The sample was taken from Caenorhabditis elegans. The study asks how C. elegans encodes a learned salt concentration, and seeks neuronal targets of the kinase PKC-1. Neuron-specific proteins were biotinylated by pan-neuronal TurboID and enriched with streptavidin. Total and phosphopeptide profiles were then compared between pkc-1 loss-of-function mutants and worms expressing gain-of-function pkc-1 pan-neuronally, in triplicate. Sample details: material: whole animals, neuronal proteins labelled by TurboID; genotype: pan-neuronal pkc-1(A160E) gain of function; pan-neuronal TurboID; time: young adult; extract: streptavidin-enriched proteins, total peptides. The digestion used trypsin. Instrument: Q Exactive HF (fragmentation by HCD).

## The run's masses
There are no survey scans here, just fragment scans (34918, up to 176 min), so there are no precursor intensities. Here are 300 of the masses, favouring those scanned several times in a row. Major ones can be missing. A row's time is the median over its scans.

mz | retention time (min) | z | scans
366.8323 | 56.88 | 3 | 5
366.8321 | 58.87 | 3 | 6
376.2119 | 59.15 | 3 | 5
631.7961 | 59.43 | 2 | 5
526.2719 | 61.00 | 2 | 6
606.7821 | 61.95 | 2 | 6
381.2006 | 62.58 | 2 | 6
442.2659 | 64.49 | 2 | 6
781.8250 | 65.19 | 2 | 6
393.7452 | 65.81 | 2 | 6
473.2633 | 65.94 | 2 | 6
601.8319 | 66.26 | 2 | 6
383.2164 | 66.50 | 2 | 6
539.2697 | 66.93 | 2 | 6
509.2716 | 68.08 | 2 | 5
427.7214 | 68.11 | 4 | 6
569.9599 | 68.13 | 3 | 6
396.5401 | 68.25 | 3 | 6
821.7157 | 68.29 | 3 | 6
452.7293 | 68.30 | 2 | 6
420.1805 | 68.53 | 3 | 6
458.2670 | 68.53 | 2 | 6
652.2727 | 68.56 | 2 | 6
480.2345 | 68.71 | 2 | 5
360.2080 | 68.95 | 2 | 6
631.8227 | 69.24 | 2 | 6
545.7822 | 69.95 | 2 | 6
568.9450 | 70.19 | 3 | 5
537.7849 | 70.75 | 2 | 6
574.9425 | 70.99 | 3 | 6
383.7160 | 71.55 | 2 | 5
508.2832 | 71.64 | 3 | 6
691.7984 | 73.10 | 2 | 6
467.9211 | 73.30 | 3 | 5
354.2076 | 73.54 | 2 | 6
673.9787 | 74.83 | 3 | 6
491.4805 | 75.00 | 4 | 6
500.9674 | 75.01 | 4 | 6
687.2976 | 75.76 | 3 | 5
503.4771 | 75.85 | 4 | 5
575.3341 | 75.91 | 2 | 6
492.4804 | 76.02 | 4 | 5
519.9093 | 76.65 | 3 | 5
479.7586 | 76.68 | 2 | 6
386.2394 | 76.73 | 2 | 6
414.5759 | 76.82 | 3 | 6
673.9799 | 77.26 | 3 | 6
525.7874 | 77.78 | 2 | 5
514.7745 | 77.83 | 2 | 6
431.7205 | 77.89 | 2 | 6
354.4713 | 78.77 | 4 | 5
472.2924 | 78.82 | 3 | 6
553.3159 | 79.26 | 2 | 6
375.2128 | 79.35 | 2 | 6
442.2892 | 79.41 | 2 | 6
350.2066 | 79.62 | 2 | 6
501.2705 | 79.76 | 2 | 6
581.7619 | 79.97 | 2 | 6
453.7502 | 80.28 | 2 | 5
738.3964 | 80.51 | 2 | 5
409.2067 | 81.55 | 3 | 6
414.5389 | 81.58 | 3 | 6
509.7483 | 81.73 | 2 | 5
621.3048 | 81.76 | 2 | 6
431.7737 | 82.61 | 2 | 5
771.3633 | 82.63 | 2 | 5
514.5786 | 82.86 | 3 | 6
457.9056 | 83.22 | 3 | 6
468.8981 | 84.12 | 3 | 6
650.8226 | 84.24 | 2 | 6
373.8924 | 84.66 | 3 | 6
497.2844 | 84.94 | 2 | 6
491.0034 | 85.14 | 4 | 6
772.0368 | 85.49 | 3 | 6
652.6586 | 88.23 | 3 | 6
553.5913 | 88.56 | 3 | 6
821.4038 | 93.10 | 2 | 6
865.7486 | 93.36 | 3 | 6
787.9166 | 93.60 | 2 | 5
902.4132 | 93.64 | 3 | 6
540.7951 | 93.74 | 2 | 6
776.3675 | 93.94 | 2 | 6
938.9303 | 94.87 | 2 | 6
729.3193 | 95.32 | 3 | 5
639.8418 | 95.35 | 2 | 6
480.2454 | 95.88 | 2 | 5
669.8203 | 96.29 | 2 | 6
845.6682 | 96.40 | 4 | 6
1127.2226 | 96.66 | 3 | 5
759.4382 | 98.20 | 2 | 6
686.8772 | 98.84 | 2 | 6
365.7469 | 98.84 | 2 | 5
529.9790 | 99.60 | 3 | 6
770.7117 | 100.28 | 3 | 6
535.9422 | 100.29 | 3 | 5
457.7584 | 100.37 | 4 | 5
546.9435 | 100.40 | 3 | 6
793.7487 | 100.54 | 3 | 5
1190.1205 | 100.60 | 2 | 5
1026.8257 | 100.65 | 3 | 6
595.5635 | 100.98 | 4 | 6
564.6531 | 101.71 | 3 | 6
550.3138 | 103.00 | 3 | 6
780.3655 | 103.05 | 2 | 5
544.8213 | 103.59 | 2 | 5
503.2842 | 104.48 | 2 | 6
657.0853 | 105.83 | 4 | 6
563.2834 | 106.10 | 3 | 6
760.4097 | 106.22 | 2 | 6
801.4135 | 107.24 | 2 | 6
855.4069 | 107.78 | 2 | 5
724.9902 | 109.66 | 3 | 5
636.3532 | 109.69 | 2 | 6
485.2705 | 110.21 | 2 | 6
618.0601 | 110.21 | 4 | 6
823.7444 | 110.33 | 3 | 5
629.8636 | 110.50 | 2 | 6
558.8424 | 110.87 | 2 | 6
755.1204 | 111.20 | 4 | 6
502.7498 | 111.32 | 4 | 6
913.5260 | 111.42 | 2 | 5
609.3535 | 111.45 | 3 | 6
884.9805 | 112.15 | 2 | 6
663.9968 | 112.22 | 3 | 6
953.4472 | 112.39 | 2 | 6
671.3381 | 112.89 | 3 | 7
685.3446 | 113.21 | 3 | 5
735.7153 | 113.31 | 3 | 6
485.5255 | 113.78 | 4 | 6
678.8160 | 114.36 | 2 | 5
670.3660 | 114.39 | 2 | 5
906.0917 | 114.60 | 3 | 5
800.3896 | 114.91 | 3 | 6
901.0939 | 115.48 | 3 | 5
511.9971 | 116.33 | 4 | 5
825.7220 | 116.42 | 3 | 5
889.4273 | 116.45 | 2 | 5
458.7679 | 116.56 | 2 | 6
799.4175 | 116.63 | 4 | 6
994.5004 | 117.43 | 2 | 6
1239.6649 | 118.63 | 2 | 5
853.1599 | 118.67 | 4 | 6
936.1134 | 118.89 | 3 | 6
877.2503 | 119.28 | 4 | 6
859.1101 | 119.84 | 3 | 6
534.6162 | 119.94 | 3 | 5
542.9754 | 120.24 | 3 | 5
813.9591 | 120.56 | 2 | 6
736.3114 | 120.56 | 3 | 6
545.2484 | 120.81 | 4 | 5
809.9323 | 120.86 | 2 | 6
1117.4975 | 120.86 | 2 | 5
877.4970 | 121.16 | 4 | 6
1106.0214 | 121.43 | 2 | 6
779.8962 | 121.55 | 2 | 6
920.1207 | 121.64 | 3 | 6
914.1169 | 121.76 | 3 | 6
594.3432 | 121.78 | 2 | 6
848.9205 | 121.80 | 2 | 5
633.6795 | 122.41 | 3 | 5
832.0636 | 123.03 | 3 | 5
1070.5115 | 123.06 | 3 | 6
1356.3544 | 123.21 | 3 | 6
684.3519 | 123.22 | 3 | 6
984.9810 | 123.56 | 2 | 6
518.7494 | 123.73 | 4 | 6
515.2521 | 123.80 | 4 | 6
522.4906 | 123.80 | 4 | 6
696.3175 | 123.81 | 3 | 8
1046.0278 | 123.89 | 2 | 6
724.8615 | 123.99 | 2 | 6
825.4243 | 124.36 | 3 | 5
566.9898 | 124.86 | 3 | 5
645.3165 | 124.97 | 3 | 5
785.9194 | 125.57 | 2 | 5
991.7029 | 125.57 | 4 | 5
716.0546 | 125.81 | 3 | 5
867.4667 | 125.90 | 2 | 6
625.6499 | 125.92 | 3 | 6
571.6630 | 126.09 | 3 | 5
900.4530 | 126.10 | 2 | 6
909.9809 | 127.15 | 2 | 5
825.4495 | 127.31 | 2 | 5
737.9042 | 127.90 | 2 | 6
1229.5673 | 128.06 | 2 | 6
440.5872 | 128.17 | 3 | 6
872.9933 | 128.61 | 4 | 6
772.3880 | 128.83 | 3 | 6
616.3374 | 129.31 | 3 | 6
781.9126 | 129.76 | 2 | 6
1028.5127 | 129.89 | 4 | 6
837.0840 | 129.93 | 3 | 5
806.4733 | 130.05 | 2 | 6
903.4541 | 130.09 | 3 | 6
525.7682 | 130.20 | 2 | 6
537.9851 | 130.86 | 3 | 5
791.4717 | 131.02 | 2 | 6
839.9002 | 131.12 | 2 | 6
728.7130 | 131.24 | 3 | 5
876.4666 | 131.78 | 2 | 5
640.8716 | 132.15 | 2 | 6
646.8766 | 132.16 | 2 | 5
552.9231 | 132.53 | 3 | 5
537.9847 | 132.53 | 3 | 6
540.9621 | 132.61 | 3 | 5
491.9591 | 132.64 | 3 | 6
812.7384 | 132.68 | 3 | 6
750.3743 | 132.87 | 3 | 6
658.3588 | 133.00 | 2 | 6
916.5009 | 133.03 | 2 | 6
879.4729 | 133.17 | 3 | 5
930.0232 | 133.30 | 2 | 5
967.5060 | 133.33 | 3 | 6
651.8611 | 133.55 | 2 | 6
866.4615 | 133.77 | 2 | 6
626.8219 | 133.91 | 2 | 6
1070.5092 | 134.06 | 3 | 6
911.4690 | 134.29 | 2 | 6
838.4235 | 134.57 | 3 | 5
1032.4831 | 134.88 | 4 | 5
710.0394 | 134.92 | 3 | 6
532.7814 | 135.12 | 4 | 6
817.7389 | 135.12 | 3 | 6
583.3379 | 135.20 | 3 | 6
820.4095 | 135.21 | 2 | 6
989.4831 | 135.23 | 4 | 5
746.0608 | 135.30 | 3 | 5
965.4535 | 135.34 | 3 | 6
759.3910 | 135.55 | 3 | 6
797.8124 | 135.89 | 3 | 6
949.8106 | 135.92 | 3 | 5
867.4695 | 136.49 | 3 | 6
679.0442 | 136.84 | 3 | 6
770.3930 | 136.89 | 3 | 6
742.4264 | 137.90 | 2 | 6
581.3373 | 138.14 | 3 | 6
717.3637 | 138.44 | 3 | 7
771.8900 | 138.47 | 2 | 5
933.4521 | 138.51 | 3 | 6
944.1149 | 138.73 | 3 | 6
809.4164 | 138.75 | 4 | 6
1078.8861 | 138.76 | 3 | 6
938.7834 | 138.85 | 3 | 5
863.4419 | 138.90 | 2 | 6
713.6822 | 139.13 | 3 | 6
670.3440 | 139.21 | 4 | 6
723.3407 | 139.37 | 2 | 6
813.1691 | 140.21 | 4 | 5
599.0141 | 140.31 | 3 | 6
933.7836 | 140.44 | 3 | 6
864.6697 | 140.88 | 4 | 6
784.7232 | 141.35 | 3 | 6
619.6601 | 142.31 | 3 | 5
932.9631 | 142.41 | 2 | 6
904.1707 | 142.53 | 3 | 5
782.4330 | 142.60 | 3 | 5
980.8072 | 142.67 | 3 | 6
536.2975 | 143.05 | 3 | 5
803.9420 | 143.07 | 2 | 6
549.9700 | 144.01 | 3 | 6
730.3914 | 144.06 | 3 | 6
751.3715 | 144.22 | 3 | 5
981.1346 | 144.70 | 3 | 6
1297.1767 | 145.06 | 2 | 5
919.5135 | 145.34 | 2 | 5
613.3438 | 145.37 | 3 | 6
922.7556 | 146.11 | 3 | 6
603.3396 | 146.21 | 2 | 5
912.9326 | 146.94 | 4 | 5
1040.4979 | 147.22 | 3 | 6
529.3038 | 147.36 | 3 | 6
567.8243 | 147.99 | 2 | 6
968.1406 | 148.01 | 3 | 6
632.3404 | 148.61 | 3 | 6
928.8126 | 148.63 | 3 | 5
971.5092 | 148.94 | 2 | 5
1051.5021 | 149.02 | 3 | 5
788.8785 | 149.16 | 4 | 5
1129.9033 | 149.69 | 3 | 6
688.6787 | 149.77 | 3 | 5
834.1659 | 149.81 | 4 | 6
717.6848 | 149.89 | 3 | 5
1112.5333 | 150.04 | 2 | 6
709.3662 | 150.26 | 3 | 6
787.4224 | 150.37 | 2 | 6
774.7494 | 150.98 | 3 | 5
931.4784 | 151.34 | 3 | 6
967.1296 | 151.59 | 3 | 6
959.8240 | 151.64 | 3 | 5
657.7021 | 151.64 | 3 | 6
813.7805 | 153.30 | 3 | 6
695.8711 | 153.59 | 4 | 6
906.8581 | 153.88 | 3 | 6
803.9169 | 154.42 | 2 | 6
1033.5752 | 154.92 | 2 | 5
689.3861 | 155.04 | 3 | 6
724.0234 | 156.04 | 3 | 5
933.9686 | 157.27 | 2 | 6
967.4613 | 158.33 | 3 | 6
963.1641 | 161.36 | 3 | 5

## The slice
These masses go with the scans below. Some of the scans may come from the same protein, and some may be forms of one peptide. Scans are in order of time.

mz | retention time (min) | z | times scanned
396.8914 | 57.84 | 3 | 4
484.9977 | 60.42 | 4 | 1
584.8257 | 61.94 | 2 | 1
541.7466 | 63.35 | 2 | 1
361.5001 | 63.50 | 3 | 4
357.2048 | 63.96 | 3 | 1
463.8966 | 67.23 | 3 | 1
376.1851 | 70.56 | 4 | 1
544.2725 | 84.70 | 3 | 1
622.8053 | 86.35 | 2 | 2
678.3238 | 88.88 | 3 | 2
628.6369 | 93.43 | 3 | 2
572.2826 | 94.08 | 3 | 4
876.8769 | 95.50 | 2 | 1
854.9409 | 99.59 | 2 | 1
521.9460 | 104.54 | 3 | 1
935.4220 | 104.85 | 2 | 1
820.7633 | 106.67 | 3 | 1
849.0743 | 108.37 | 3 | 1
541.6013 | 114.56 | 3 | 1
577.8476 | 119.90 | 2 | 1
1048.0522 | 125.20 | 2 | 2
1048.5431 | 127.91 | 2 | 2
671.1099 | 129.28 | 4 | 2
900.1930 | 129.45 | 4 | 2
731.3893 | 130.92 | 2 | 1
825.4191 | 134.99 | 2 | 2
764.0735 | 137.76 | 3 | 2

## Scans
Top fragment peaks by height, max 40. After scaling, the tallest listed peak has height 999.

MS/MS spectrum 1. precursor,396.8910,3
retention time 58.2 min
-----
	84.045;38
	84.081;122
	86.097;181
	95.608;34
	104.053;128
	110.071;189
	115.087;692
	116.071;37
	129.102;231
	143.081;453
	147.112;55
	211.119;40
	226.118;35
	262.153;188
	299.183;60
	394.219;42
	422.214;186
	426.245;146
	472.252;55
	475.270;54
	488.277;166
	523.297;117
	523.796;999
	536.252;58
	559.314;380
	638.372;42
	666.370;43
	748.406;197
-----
Peak annotations: 115.087 a2; 116.071 y1; 143.081 b2; 226.118 int(PGA); 262.153 y5^2+; 299.183 int(AAR); 426.245 y4; 488.277 y10^2+; 523.297 y5; 523.796 y11^2+; 559.314 y12^2+; 638.372 a8; 666.370 b8; 748.406 y8
Best hit: AAAARPGAPGPRP (confident)
Protein: Small ribosomal subunit protein eS26 (rps-26, O45499)

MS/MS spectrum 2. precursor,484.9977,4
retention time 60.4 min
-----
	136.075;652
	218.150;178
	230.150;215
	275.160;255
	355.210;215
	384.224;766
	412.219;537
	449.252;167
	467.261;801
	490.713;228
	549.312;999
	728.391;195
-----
Peak annotations: 136.075 Imm-Y; 218.150 y2; 275.160 y5^2+; 355.210 y3; 490.713 b9-H2O^2+; 549.312 y5
Best hit: HC[+57.0215]KVEADGTYVKPPHAK (possible)
Protein: Acyl-coenzyme A oxidase acox-1.2 (acox-1.2, O62137), if the peptide is right

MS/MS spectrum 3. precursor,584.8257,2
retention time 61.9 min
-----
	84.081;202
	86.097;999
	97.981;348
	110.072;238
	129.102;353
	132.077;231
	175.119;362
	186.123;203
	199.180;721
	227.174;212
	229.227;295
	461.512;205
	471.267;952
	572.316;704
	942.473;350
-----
Peak annotations: 86.097 Imm-L/I; 175.119 y1; 199.180 a2; 227.174 b2; 471.267 y4; 572.316 y5; 942.473 y8
Best hit: LLNQQTPAQR (probable)
Protein: Transcription factor dcp-66 (dcp-66, G5ED89)

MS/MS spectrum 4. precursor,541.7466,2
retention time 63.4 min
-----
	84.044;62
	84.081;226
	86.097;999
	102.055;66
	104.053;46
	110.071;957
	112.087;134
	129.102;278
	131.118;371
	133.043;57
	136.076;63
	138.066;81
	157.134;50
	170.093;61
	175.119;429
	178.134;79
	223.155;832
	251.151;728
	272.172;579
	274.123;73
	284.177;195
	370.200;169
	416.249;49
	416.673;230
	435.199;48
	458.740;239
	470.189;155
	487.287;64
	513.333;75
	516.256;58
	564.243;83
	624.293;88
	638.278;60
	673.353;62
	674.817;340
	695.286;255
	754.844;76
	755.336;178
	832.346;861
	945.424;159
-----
Peak annotations: 84.044 Imm-E-H2O; 86.097 Imm-L/I; 102.055 Imm-E; 104.053 Imm-M; 110.071 Imm-H; 112.087 Imm-R-NH3; 175.119 y1; 223.155 a2; 251.151 b2; 370.200 b3-H2O; 416.673 y6^2+; 435.199 y3; 564.243 y4; 695.286 y5; 832.346 y6; 945.424 y7
Best hit: HLHMEMER (confident)
Protein: Large ribosomal subunit protein uL6 (rpl-9, Q95Y90)

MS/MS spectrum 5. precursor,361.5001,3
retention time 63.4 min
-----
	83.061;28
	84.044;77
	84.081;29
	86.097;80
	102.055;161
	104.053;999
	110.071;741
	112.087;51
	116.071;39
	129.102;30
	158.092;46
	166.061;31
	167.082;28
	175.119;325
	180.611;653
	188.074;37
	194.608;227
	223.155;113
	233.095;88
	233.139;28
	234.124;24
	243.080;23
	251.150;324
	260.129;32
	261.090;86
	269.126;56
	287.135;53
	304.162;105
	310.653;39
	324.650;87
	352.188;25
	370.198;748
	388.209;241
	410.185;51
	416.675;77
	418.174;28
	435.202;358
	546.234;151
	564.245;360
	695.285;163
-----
Same neutral mass as scan 4, in a different charge state and at about the same time. The peaks in common include that scan's b2, y1, y3, y4, y5 and y6^2+.
Peak annotations: 84.044 Imm-E-H2O; 86.097 Imm-L/I; 102.055 Imm-E; 104.053 Imm-M; 110.071 Imm-H; 112.087 Imm-R-NH3; 158.092 y1-NH3; 175.119 y1; 194.608 b3^2+; 223.155 a2; 233.095 int(ME-CO); 233.139 b2-H2O; 243.080 int(ME-H2O); 251.150 b2; 260.129 b4^2+; 261.090 int(ME); 287.135 y2-NH3; 304.162 y2; 324.650 b5^2+; 370.198 b3-H2O; 388.209 b3; 416.675 y6^2+; 418.174 y3-NH3; 435.202 y3; 546.234 y4-H2O; 564.245 y4; 695.285 y5
Best hit: HLHMEMER (confident)
Protein: Large ribosomal subunit protein uL6 (rpl-9, Q95Y90)

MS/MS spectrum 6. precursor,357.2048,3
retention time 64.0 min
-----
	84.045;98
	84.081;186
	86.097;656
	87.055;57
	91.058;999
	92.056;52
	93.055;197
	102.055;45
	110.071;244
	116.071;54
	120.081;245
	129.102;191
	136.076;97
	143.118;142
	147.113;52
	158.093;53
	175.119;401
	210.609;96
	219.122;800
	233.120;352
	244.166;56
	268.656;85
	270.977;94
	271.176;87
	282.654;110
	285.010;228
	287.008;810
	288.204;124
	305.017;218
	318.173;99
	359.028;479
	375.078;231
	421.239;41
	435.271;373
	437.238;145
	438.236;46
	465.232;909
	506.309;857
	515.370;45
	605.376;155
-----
Peak annotations: 86.097 Imm-L/I; 87.055 a1; 110.071 Imm-H; 120.081 Imm-F; 158.093 y1-NH3; 175.119 y1; 233.120 b4^2+; 271.176 y2-NH3; 282.654 b5^2+; 288.204 y2; 318.173 b6^2+; 435.271 y3; 437.238 a4; 465.232 b4; 506.309 y4; 605.376 y5
Best hit: NRGHVAFIR (confident)
Protein: Small ribosomal subunit protein eS26 (rps-26, O45499)

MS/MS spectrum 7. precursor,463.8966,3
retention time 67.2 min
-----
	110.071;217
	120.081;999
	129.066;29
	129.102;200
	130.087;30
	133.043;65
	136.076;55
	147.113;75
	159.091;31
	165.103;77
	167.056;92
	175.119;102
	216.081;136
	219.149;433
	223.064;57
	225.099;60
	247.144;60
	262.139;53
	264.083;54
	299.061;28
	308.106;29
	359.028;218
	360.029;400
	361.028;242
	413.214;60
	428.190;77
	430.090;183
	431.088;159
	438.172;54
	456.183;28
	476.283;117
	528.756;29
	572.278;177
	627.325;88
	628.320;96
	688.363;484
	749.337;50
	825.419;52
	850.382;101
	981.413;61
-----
Peak annotations: 110.071 Imm-H; 120.081 Imm-F; 175.119 y1; 219.149 a2; 225.099 int(SH); 247.144 b2; 413.214 y7^2+; 476.283 y4; 528.756 y10^2+; 572.278 y11^2+; 688.363 y6; 825.419 y7
Best hit: VFSGSSHPDLSTR (confident)
Protein: ribose-phosphate diphosphokinase (prps-1, Q6AHR3)

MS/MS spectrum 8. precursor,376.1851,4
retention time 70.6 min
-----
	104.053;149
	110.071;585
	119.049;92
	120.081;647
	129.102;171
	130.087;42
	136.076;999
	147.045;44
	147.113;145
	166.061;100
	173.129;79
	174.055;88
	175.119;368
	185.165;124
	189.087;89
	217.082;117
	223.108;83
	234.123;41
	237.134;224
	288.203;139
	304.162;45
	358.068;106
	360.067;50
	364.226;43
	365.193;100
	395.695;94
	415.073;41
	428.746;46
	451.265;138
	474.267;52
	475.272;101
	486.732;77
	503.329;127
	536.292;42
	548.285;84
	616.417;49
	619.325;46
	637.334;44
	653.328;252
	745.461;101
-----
Peak annotations: 110.071 Imm-H; 120.081 Imm-F; 136.076 Imm-Y; 175.119 y1; 237.134 b2; 288.203 y2; 365.193 b3; 395.695 y6^2+; 451.265 y3; 486.732 y8-H2O^2+; 548.285 y4-H2O; 653.328 y5
Best hit: VHQFEAHSDYLR (confident)
Protein: Probable coatomer subunit beta' (copb-2, Q20168)

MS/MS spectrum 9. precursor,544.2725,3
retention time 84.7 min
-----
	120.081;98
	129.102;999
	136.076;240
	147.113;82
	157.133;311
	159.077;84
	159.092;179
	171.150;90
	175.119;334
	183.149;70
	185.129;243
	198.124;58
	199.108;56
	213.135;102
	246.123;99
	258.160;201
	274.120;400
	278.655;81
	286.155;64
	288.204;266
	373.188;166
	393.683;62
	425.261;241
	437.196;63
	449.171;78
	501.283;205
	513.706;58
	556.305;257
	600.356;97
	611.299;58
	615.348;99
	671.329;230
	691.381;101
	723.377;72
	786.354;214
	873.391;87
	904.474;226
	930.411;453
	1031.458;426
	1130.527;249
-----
Peak annotations: 159.077 int(TG); 159.092 Imm-W; 175.119 y1; 198.124 b2-H2O; 199.108 b2-NH3; 213.135 y3^2+; 246.123 int(SW-CO); 258.160 int(WV-CO); 274.120 int(SW); 278.655 y4^2+; 286.155 int(WV); 288.204 y2; 373.188 int(SWV); 393.683 y6^2+; 425.261 y3; 437.196 y7^2+; 501.283 b4; 556.305 y4; 600.356 b5; 671.329 y5; 786.354 y6; 873.391 y7; 930.411 y8; 1031.458 y9; 1130.527 y10
Best hit: KSWVVTGSDDMHIR (confident)
Protein: Probable coatomer subunit beta' (copb-2, Q20168)

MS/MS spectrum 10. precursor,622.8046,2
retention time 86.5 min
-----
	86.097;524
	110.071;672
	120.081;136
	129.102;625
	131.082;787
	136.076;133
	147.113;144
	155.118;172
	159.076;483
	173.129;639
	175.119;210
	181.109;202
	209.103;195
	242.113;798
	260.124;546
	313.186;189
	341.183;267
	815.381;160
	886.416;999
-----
Peak annotations: 86.097 Imm-L/I; 129.102 y1-H2O; 131.082 a2; 136.076 Imm-Y; 147.113 y1; 159.076 b2; 242.113 b3-H2O; 260.124 b3; 341.183 b4-H2O; 815.381 y6; 886.416 y7
Best hit: SATVATC[+57.0215]YLMK (confident)
Protein: Phosphatidylglycerophosphatase and protein-tyrosine phosphatase 1 (CELE_F28C6.8, I2HA91)

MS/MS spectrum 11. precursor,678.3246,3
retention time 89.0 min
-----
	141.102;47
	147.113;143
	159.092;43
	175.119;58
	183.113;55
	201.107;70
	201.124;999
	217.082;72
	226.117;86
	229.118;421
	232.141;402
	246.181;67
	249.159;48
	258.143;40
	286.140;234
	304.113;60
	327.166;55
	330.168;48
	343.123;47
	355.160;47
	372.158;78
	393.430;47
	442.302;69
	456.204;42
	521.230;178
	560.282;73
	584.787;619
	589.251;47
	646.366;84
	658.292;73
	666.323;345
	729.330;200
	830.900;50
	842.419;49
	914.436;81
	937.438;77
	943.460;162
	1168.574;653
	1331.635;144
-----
Peak annotations: 175.119 y1; 201.124 a2; 217.082 int(SE); 226.117 int(PQ); 229.118 b2; 232.141 y2; 258.143 a3; 286.140 b3; 304.113 int(SSE); 327.166 int(PQT); 330.168 int(SEI); 355.160 b4-H2O; 521.230 y5; 584.787 y11^2+; 589.251 b6; 658.292 y6; 666.323 y12^2+; 729.330 y7; 830.900 y15^2+; 842.419 y8; 943.460 y9; 1168.574 y11; 1331.635 y12
Best hit: DLGSSEIYPQTLAHSSN[+0.9840]GR (confident)
Protein: Probable coatomer subunit beta' (copb-2, Q20168)

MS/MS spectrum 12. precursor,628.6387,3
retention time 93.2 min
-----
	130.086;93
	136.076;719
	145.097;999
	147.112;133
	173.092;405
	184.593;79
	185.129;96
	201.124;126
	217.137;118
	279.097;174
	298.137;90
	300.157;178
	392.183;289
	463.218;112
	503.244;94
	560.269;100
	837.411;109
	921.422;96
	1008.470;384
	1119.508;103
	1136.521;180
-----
Peak annotations: 130.086 y1-NH3; 136.076 Imm-Y; 145.097 a2; 147.112 y1; 173.092 b2; 185.129 int(LA); 279.097 int(YD); 300.157 int(DLA); 392.183 int(YDL); 463.218 int(AYDL); 921.422 y7; 1008.470 y8; 1119.508 y9-NH3; 1136.521 y9
Best hit: TAYDLALQSDSEEKWK (probable)
Protein: Probable coatomer subunit beta' (copb-2, Q20168)

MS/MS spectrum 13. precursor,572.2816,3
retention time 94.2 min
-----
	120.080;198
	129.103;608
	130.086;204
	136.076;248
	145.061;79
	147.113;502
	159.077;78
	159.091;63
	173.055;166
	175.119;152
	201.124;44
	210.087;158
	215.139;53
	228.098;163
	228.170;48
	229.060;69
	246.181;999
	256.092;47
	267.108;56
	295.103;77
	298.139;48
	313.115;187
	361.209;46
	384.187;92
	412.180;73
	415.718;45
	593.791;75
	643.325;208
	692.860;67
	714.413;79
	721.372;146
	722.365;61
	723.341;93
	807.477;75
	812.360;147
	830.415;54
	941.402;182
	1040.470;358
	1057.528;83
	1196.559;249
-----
Peak annotations: 120.080 Imm-F; 129.103 y1-H2O; 130.086 y1-NH3; 136.076 Imm-Y; 145.061 a2; 147.113 y1; 159.077 int(GT); 173.055 b2; 228.170 y2-H2O; 246.181 y2; 256.092 b3-H2O; 313.115 b4-H2O; 361.209 y3; 412.180 b5-H2O; 593.791 y9^2+; 643.325 y10^2+; 692.860 y11^2+; 721.372 y12^2+; 1057.528 y8
Best hit: DGTGVVEFTRYEDVK (confident)
Protein: Probable splicing factor, arginine/serine-rich 3 (rsp-3, Q9NEW6)

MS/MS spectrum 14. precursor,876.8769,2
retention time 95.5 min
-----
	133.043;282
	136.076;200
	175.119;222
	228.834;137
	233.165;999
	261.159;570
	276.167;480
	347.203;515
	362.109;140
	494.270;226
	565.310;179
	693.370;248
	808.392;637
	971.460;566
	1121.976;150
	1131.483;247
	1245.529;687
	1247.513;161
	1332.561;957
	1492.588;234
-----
Peak annotations: 133.043 Imm-C(cam); 136.076 Imm-Y; 175.119 y1; 233.165 a2; 261.159 b2; 276.167 y2; 347.203 y3; 362.109 int(C[+57.0215]SN); 494.270 y4; 565.310 y5; 693.370 y6; 808.392 y7; 971.460 y8; 1131.483 y9; 1245.529 y10; 1332.561 y11; 1492.588 y12
Best hit: IFC[+57.0215]SNC[+57.0215]YDQAFATR (confident)
Protein: LIM domain protein (lim-9, G5EDJ5)

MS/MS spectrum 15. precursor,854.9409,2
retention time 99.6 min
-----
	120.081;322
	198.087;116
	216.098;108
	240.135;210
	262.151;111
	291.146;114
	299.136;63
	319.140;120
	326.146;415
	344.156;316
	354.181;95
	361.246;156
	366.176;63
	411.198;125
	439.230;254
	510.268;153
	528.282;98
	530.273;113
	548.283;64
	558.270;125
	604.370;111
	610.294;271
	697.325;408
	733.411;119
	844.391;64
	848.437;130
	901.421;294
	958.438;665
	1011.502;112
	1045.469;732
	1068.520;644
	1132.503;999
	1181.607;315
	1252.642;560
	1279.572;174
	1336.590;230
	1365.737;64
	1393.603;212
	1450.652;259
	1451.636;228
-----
Peak annotations: 326.146 b4-H2O; 344.156 b4; 361.246 y3; 439.230 b5-H2O; 510.268 b6-H2O; 528.282 b6; 604.370 y6; 733.411 y7; 848.437 y8; 1011.502 y9; 1068.520 y10; 1181.607 y11; 1252.642 y12; 1365.737 y13
Best hit: GANTIAIGYDEGSVTLK (confident)
Protein: Probable coatomer subunit beta' (copb-2, Q20168)
Looks chimeric with: GSLGGGFSSGGFSGGSFSR (2+), giving 262.151 y2; 610.294 y6; 697.325 y7; 844.391 y8; 901.421 y9; 958.438 y10; 1045.469 y11; 1132.503 y12; 1279.572 y13; 1336.590 y14

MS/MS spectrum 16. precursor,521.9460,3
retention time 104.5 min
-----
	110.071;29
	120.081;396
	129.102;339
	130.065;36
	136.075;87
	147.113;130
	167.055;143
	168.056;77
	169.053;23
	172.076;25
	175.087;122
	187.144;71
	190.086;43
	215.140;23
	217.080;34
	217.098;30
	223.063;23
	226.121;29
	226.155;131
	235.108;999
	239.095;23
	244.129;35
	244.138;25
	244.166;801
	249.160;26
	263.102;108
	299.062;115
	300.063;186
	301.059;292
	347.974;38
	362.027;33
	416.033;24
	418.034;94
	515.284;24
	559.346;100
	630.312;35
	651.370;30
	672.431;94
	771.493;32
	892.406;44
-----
Peak annotations: 120.081 Imm-F; 129.102 y1-H2O; 147.113 y1; 187.144 int(LT-CO); 215.140 int(LT); 217.080 int(DT); 226.155 y2-H2O; 235.108 a2; 244.129 int(DK); 244.166 y2; 263.102 b2; 559.346 y5; 651.370 y12^2+; 672.431 y6; 771.493 y7; 892.406 b8
Best hit: DFDTADKVLTTIPK (probable)
Protein: Probable coatomer subunit beta' (copb-2, Q20168)

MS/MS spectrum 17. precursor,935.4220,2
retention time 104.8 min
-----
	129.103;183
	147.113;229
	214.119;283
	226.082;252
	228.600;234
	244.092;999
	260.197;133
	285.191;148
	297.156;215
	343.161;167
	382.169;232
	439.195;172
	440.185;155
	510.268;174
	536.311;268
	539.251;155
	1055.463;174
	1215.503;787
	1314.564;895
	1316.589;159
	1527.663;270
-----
Peak annotations: 129.103 y1-H2O; 147.113 y1; 214.119 int(NV); 226.082 b2-H2O; 244.092 b2; 260.197 y2; 343.161 b3; 382.169 b4-H2O; 439.195 b5-H2O; 440.185 b5-NH3; 536.311 y4; 539.251 b6-NH3; 1055.463 y8; 1215.503 y9; 1314.564 y10; 1527.663 y13
Best hit: ENVGGVVC[+57.0215]C[+57.0215]TEEFELK (confident)
Protein: Phosphatidylglycerophosphatase and protein-tyrosine phosphatase 1 (CELE_F28C6.8, I2HA91)

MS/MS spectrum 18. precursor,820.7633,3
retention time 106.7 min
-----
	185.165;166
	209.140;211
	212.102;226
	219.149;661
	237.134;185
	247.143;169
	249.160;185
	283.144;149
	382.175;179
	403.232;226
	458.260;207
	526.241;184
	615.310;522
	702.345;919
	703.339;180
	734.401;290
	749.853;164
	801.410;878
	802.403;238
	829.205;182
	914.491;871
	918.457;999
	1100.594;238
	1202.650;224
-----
Peak annotations: 212.102 int(PN); 249.160 a2; 403.232 y5; 458.260 int(IKES); 526.241 int(PNWQ); 615.310 y7; 702.345 y8; 734.401 b6; 801.410 y9; 914.491 y10; 1100.594 y12
Best hit: YIKESIPNWQTSVIVSPDAGGAK (probable)
Protein: ribose-phosphate diphosphokinase (prps-1, Q6AHR3)

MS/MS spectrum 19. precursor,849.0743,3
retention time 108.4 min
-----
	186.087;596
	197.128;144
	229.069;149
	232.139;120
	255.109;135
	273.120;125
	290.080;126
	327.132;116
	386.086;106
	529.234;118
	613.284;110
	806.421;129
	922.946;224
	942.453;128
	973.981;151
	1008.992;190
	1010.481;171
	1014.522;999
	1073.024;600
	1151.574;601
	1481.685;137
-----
Peak annotations: 186.087 b2; 232.139 y2; 255.109 b3-H2O; 273.120 b3; 529.234 b6; 922.946 y16^2+; 1008.992 y18^2+; 1014.522 y9; 1073.024 y20^2+; 1151.574 y10
Best hit: NASQGAATSLYC[+57.0215]AVHPEVQELSGR (probable)
Protein: DeHydrogenases, Short chain (CELE_DC2.5, Q9UAW2)

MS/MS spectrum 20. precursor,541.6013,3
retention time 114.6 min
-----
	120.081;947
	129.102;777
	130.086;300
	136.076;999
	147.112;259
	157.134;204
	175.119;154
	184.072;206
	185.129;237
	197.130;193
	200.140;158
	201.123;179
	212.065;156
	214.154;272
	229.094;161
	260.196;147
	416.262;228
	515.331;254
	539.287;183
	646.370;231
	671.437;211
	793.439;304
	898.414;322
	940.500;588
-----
Peak annotations: 120.081 Imm-F; 136.076 Imm-Y; 175.119 y1; 212.065 b2-NH3; 229.094 b2; 416.262 y3; 515.331 y4; 539.287 y8^2+; 646.370 y5; 793.439 y6; 940.500 y7
Best hit: NNYGPHFFMVQLR (confident)
Protein: Acyl-coenzyme A oxidase acox-1.2 (acox-1.2, O62137)

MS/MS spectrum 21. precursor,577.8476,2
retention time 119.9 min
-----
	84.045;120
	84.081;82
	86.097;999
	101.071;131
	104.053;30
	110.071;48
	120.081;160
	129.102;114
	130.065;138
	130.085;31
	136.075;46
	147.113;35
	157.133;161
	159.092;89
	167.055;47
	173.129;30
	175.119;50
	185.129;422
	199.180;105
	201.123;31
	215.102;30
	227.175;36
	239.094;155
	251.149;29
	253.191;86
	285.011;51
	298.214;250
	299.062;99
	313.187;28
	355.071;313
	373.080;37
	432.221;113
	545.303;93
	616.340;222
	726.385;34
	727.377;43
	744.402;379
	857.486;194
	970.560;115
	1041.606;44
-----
Peak annotations: 84.045 Imm-E-H2O; 86.097 Imm-L/I; 101.071 Imm-Q; 157.133 a2; 175.119 y1; 185.129 b2; 199.180 int(LL-CO); 227.175 int(LL); 298.214 b3; 313.187 int(LQA); 432.221 y4; 545.303 y5; 616.340 y6; 726.385 y7-H2O; 727.377 y7-NH3; 744.402 y7; 857.486 y8; 970.560 y9; 1041.606 y10
Best hit: IALLQALAGER (confident)
Protein: Probable UDP-N-acetylglucosamine pyrophosphorylase (C36A4.4, Q18493)

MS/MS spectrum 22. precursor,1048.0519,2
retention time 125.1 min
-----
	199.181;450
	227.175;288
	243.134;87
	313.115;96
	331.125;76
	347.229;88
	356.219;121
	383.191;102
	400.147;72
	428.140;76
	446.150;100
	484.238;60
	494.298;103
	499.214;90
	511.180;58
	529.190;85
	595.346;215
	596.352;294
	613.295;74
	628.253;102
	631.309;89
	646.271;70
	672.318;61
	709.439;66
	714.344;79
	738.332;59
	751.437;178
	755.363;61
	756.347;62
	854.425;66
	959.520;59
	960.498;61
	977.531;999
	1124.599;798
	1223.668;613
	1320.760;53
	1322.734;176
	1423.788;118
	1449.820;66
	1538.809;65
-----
Peak annotations: 199.181 a2; 227.175 b2; 243.134 int(IE); 313.115 int(ESN-H2O); 331.125 int(ESN); 347.229 y3; 356.219 b3; 383.191 int(PEGV); 446.150 int(ESND); 484.238 int(PEGVT); 494.298 y4; 595.346 y5; 631.309 int(PEGVTF); 672.318 b6; 751.437 y7; 755.363 b7-H2O; 756.347 b7-NH3; 854.425 b8-H2O; 959.520 y9-H2O; 960.498 y9-NH3; 977.531 y9; 1124.599 y10; 1223.668 y11; 1322.734 y12; 1423.788 y13; 1538.809 y14
Best hit: LIESNDTVVFPEGVTFTVK (confident)
Protein: Large ribosomal subunit protein uL6 (rpl-9, Q95Y90)

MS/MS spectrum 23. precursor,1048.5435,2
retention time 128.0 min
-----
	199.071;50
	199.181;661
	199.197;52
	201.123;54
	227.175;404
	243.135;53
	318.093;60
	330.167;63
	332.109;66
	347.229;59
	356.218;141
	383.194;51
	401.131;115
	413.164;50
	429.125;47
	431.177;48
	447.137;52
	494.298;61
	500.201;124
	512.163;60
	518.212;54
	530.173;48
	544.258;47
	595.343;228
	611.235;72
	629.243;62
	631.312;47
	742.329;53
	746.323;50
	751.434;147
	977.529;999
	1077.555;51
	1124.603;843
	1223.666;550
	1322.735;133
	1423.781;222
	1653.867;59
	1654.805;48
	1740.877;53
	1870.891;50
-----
Compared with scan 22, this peptide measures about 0.98 Da heavier. Shared peaks include scan 22's y4, y5, y7, y9, y10, y11, y12 and y13.
Peak annotations: 199.181 a2; 201.123 int(TV); 227.175 b2; 243.135 int(IE); 318.093 int(SN[+0.9840]D); 330.167 int(IES); 332.109 int(ESN[+0.9840]); 347.229 y3; 356.218 b3; 383.194 int(PEGV); 431.177 int(N[+0.9840]DTV); 447.137 int(ESN[+0.9840]D); 494.298 y4; 595.343 y5; 631.312 int(PEGVTF); 751.434 y7; 977.529 y9; 1124.603 y10; 1223.666 y11; 1322.735 y12; 1423.781 y13; 1740.877 y16
Best hit: LIESN[+0.9840]DTVVFPEGVTFTVK (probable)
Protein: Large ribosomal subunit protein uL6 (rpl-9, Q95Y90)

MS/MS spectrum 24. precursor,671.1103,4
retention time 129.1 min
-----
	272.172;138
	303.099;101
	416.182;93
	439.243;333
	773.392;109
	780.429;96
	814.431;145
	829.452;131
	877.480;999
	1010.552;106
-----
Peak annotations: 439.243 y8^2+; 780.429 y7; 814.431 b8; 829.452 b15^2+; 877.480 y8; 1010.552 b10
Best hit: KIGESLADPVKYENLFPGFTQSLK (possible)
Protein: Probable coatomer subunit beta' (copb-2, Q20168), if the peptide is right

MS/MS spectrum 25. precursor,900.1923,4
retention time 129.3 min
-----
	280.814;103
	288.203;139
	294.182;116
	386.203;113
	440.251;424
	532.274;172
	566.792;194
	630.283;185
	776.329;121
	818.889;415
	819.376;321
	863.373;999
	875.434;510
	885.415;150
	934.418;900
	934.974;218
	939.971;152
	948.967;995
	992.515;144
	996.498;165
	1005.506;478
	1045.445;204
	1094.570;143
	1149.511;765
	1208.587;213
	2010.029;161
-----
Peak annotations: 386.203 y3-H2O; 440.251 int(PTLQ); 532.274 y4; 630.283 y11-H2O^2+; 776.329 y6; 818.889 b15^2+; 863.373 y7; 875.434 b16^2+; 885.415 b8; 934.418 y8; 939.971 b17-H2O^2+; 948.967 b17^2+; 996.498 b18-H2O^2+; 1005.506 b18^2+; 1045.445 y9-NH3; 1149.511 y10; 2010.029 b18
Best hit: EVIGYEGHPFALHDALFIPTLQSQASDEQQEK (probable)
Protein: Acyl-coenzyme A oxidase acox-1.2 (acox-1.2, O62137)

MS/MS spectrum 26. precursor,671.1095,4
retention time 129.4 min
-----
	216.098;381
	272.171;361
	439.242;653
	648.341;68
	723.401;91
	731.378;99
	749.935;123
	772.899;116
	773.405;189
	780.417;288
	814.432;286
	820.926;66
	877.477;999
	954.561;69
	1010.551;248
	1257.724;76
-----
Peak annotations: 216.098 int(QS); 439.242 y8^2+; 723.401 y6; 772.899 b14^2+; 773.405 b14^2+ isotope; 780.417 y7; 814.432 b8; 820.926 b15-NH3^2+; 877.477 y8; 1010.551 b10
Best hit: KIGESLADPVKYENLFPGFTQSLK (probable)
Protein: Probable coatomer subunit beta' (copb-2, Q20168)

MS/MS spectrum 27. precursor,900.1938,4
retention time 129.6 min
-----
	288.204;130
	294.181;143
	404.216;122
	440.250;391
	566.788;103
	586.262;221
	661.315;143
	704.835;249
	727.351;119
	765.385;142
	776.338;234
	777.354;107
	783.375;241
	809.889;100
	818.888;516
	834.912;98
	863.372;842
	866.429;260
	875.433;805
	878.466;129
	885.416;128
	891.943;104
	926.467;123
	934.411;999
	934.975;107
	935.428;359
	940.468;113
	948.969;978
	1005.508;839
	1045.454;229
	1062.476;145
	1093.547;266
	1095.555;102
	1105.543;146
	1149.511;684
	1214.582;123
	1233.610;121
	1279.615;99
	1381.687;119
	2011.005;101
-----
The same precursor as scan 25 and at about the same time. Recurring here: that scan's b15^2+, b16^2+, b17^2+, b18^2+, y6, y7, y8 and y10.
Peak annotations: 404.216 y3; 440.250 int(PTLQ); 661.315 y5; 776.338 y6; 783.375 b14^2+; 809.889 b15-H2O^2+; 818.888 b15^2+; 863.372 y7; 866.429 b16-H2O^2+; 875.433 b16^2+; 885.416 b8; 934.411 y8; 948.969 b17^2+; 1005.508 b18^2+; 1045.454 y9-NH3; 1062.476 y9; 1095.555 b20-H2O^2+; 1149.511 y10
Best hit: EVIGYEGHPFALHDALFIPTLQSQASDEQQEK (probable)
Protein: Acyl-coenzyme A oxidase acox-1.2 (acox-1.2, O62137)

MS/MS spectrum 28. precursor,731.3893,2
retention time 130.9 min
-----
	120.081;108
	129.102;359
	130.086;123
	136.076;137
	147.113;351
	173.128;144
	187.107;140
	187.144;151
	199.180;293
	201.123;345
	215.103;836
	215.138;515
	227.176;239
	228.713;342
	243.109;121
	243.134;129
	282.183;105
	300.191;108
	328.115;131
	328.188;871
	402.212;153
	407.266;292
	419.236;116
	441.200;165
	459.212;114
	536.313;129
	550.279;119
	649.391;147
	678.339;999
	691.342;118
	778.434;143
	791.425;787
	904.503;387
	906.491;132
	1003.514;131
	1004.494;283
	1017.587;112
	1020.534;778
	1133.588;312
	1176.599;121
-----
Peak annotations: 120.081 Imm-F; 187.107 a2; 215.103 b2; 402.212 y3-NH3; 419.236 y3; 550.279 y4; 678.339 y6; 791.425 y7; 904.503 y8; 1017.587 y9
Best hit: VDETLILGAMPFR (confident)
Protein: Phosphatidylglycerophosphatase and protein-tyrosine phosphatase 1 (CELE_F28C6.8, I2HA91)
Looks chimeric with: VDLLNQEIEFLK (2+), giving 147.113 y1; 328.188 b3; 407.266 y3; 649.391 y5; 778.434 y6; 906.491 y7; 1020.534 y8

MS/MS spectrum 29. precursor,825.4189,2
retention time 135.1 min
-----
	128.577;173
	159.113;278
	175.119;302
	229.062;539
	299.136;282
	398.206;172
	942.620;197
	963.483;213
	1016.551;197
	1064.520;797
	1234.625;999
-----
Peak annotations: 175.119 y1; 299.136 b4-H2O; 398.206 b5-H2O; 963.483 y8; 1064.520 y9; 1234.625 y11
Best hit: AASSVGITDAVMSWVR (probable)
Protein: DNA topoisomerase 2 top-2 (top-2, Q23670)

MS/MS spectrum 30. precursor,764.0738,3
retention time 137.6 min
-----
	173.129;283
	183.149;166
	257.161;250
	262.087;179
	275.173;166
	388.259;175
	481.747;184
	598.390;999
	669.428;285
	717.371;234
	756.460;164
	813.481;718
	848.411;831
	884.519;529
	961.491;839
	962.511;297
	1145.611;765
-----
Peak annotations: 257.161 y2-H2O; 262.087 int(TC[+57.0215]); 275.173 y2; 388.259 y3; 598.390 y5; 669.428 y6; 717.371 b7; 756.460 y7; 813.481 y8; 848.411 b8; 884.519 y9; 961.491 b9; 1145.611 b11
Best hit: ARDFGGLMLLATC[+57.0215]AGSAPLLQK (confident)
Protein: Probable coatomer subunit beta' (copb-2, Q20168)

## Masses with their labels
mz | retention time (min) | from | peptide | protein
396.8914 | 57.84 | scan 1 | AAAARPGAPGPRP | rps-26
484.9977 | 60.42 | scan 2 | HC[+57.0215]KVEADGTYVKPPHAK (uncertain) | acox-1.2, if the peptide is right
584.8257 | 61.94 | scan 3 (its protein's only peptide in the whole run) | LLNQQTPAQR | dcp-66 (rests on one peptide)
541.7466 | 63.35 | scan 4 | HLHMEMER | rpl-9
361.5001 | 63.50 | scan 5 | HLHMEMER | rpl-9
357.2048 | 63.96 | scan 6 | NRGHVAFIR | rps-26
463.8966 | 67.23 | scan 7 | VFSGSSHPDLSTR | prps-1
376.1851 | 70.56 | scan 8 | VHQFEAHSDYLR | copb-2
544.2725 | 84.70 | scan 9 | KSWVVTGSDDMHIR | copb-2
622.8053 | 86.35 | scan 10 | SATVATC[+57.0215]YLMK | Phosphatidylglycerophosphatase and protein-tyrosine phosphatase 1 (I2HA91)
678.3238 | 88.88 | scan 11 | DLGSSEIYPQTLAHSSN[+0.9840]GR | copb-2
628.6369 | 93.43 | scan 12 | TAYDLALQSDSEEKWK | copb-2
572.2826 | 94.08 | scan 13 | DGTGVVEFTRYEDVK | rsp-3
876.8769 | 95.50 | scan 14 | IFC[+57.0215]SNC[+57.0215]YDQAFATR | lim-9
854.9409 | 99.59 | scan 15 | GANTIAIGYDEGSVTLK | copb-2
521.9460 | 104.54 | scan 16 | DFDTADKVLTTIPK | copb-2
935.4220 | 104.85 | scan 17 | ENVGGVVC[+57.0215]C[+57.0215]TEEFELK | Phosphatidylglycerophosphatase and protein-tyrosine phosphatase 1 (I2HA91)
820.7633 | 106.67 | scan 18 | YIKESIPNWQTSVIVSPDAGGAK | prps-1
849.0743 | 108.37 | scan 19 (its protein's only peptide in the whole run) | NASQGAATSLYC[+57.0215]AVHPEVQELSGR | DeHydrogenases, Short chain (Q9UAW2) (rests on one peptide)
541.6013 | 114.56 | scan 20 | NNYGPHFFMVQLR | acox-1.2
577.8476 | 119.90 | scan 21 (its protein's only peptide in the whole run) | IALLQALAGER | C36A4.4 (rests on one peptide)
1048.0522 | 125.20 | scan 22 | LIESNDTVVFPEGVTFTVK | rpl-9
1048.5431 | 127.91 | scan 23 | LIESN[+0.9840]DTVVFPEGVTFTVK | rpl-9
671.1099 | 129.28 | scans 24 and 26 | KIGESLADPVKYENLFPGFTQSLK | copb-2
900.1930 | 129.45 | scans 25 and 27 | EVIGYEGHPFALHDALFIPTLQSQASDEQQEK | acox-1.2
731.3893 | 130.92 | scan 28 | VDETLILGAMPFR | Phosphatidylglycerophosphatase and protein-tyrosine phosphatase 1 (I2HA91)
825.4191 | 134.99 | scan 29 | AASSVGITDAVMSWVR | top-2
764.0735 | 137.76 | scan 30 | ARDFGGLMLLATC[+57.0215]AGSAPLLQK | copb-2

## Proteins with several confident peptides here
- Scans 1 and 6: 2 peptides of Small ribosomal subunit protein eS26 (rps-26, O45499). These scans cover residues 14-22 and 105-117 of its 117 residues.
- Scans 4, 5, 22 and 23: 2 peptides of Large ribosomal subunit protein uL6 (rpl-9, Q95Y90). These scans cover residues 3-21 and 40-47 of its 189 residues.
- Scans 7 and 18: 2 peptides of ribose-phosphate diphosphokinase (prps-1, Q6AHR3). These scans cover residues 133-145 and 281-303 of its 446 residues.
- Scans 8, 9, 11, 12, 15, 16, 26 and 30: 8 peptides of Probable coatomer subunit beta' (copb-2, Q20168). These scans cover residues 69-82, 92-103, 282-298, 350-368, 601-614, 655-670, 692-713 and 786-809 of its 1000 residues. Scan 24 may belong here too.
- Scans 10, 17 and 28: 3 peptides of Phosphatidylglycerophosphatase and protein-tyrosine phosphatase 1 (CELE_F28C6.8, I2HA91). These scans cover residues 31-43, 53-68 and 131-141 of its 189 residues.
- Scans 20, 25 and 27: 2 peptides of Acyl-coenzyme A oxidase acox-1.2 (acox-1.2, O62137). These scans cover residues 102-133 and 209-221 of its 661 residues. Scan 2 may belong here too.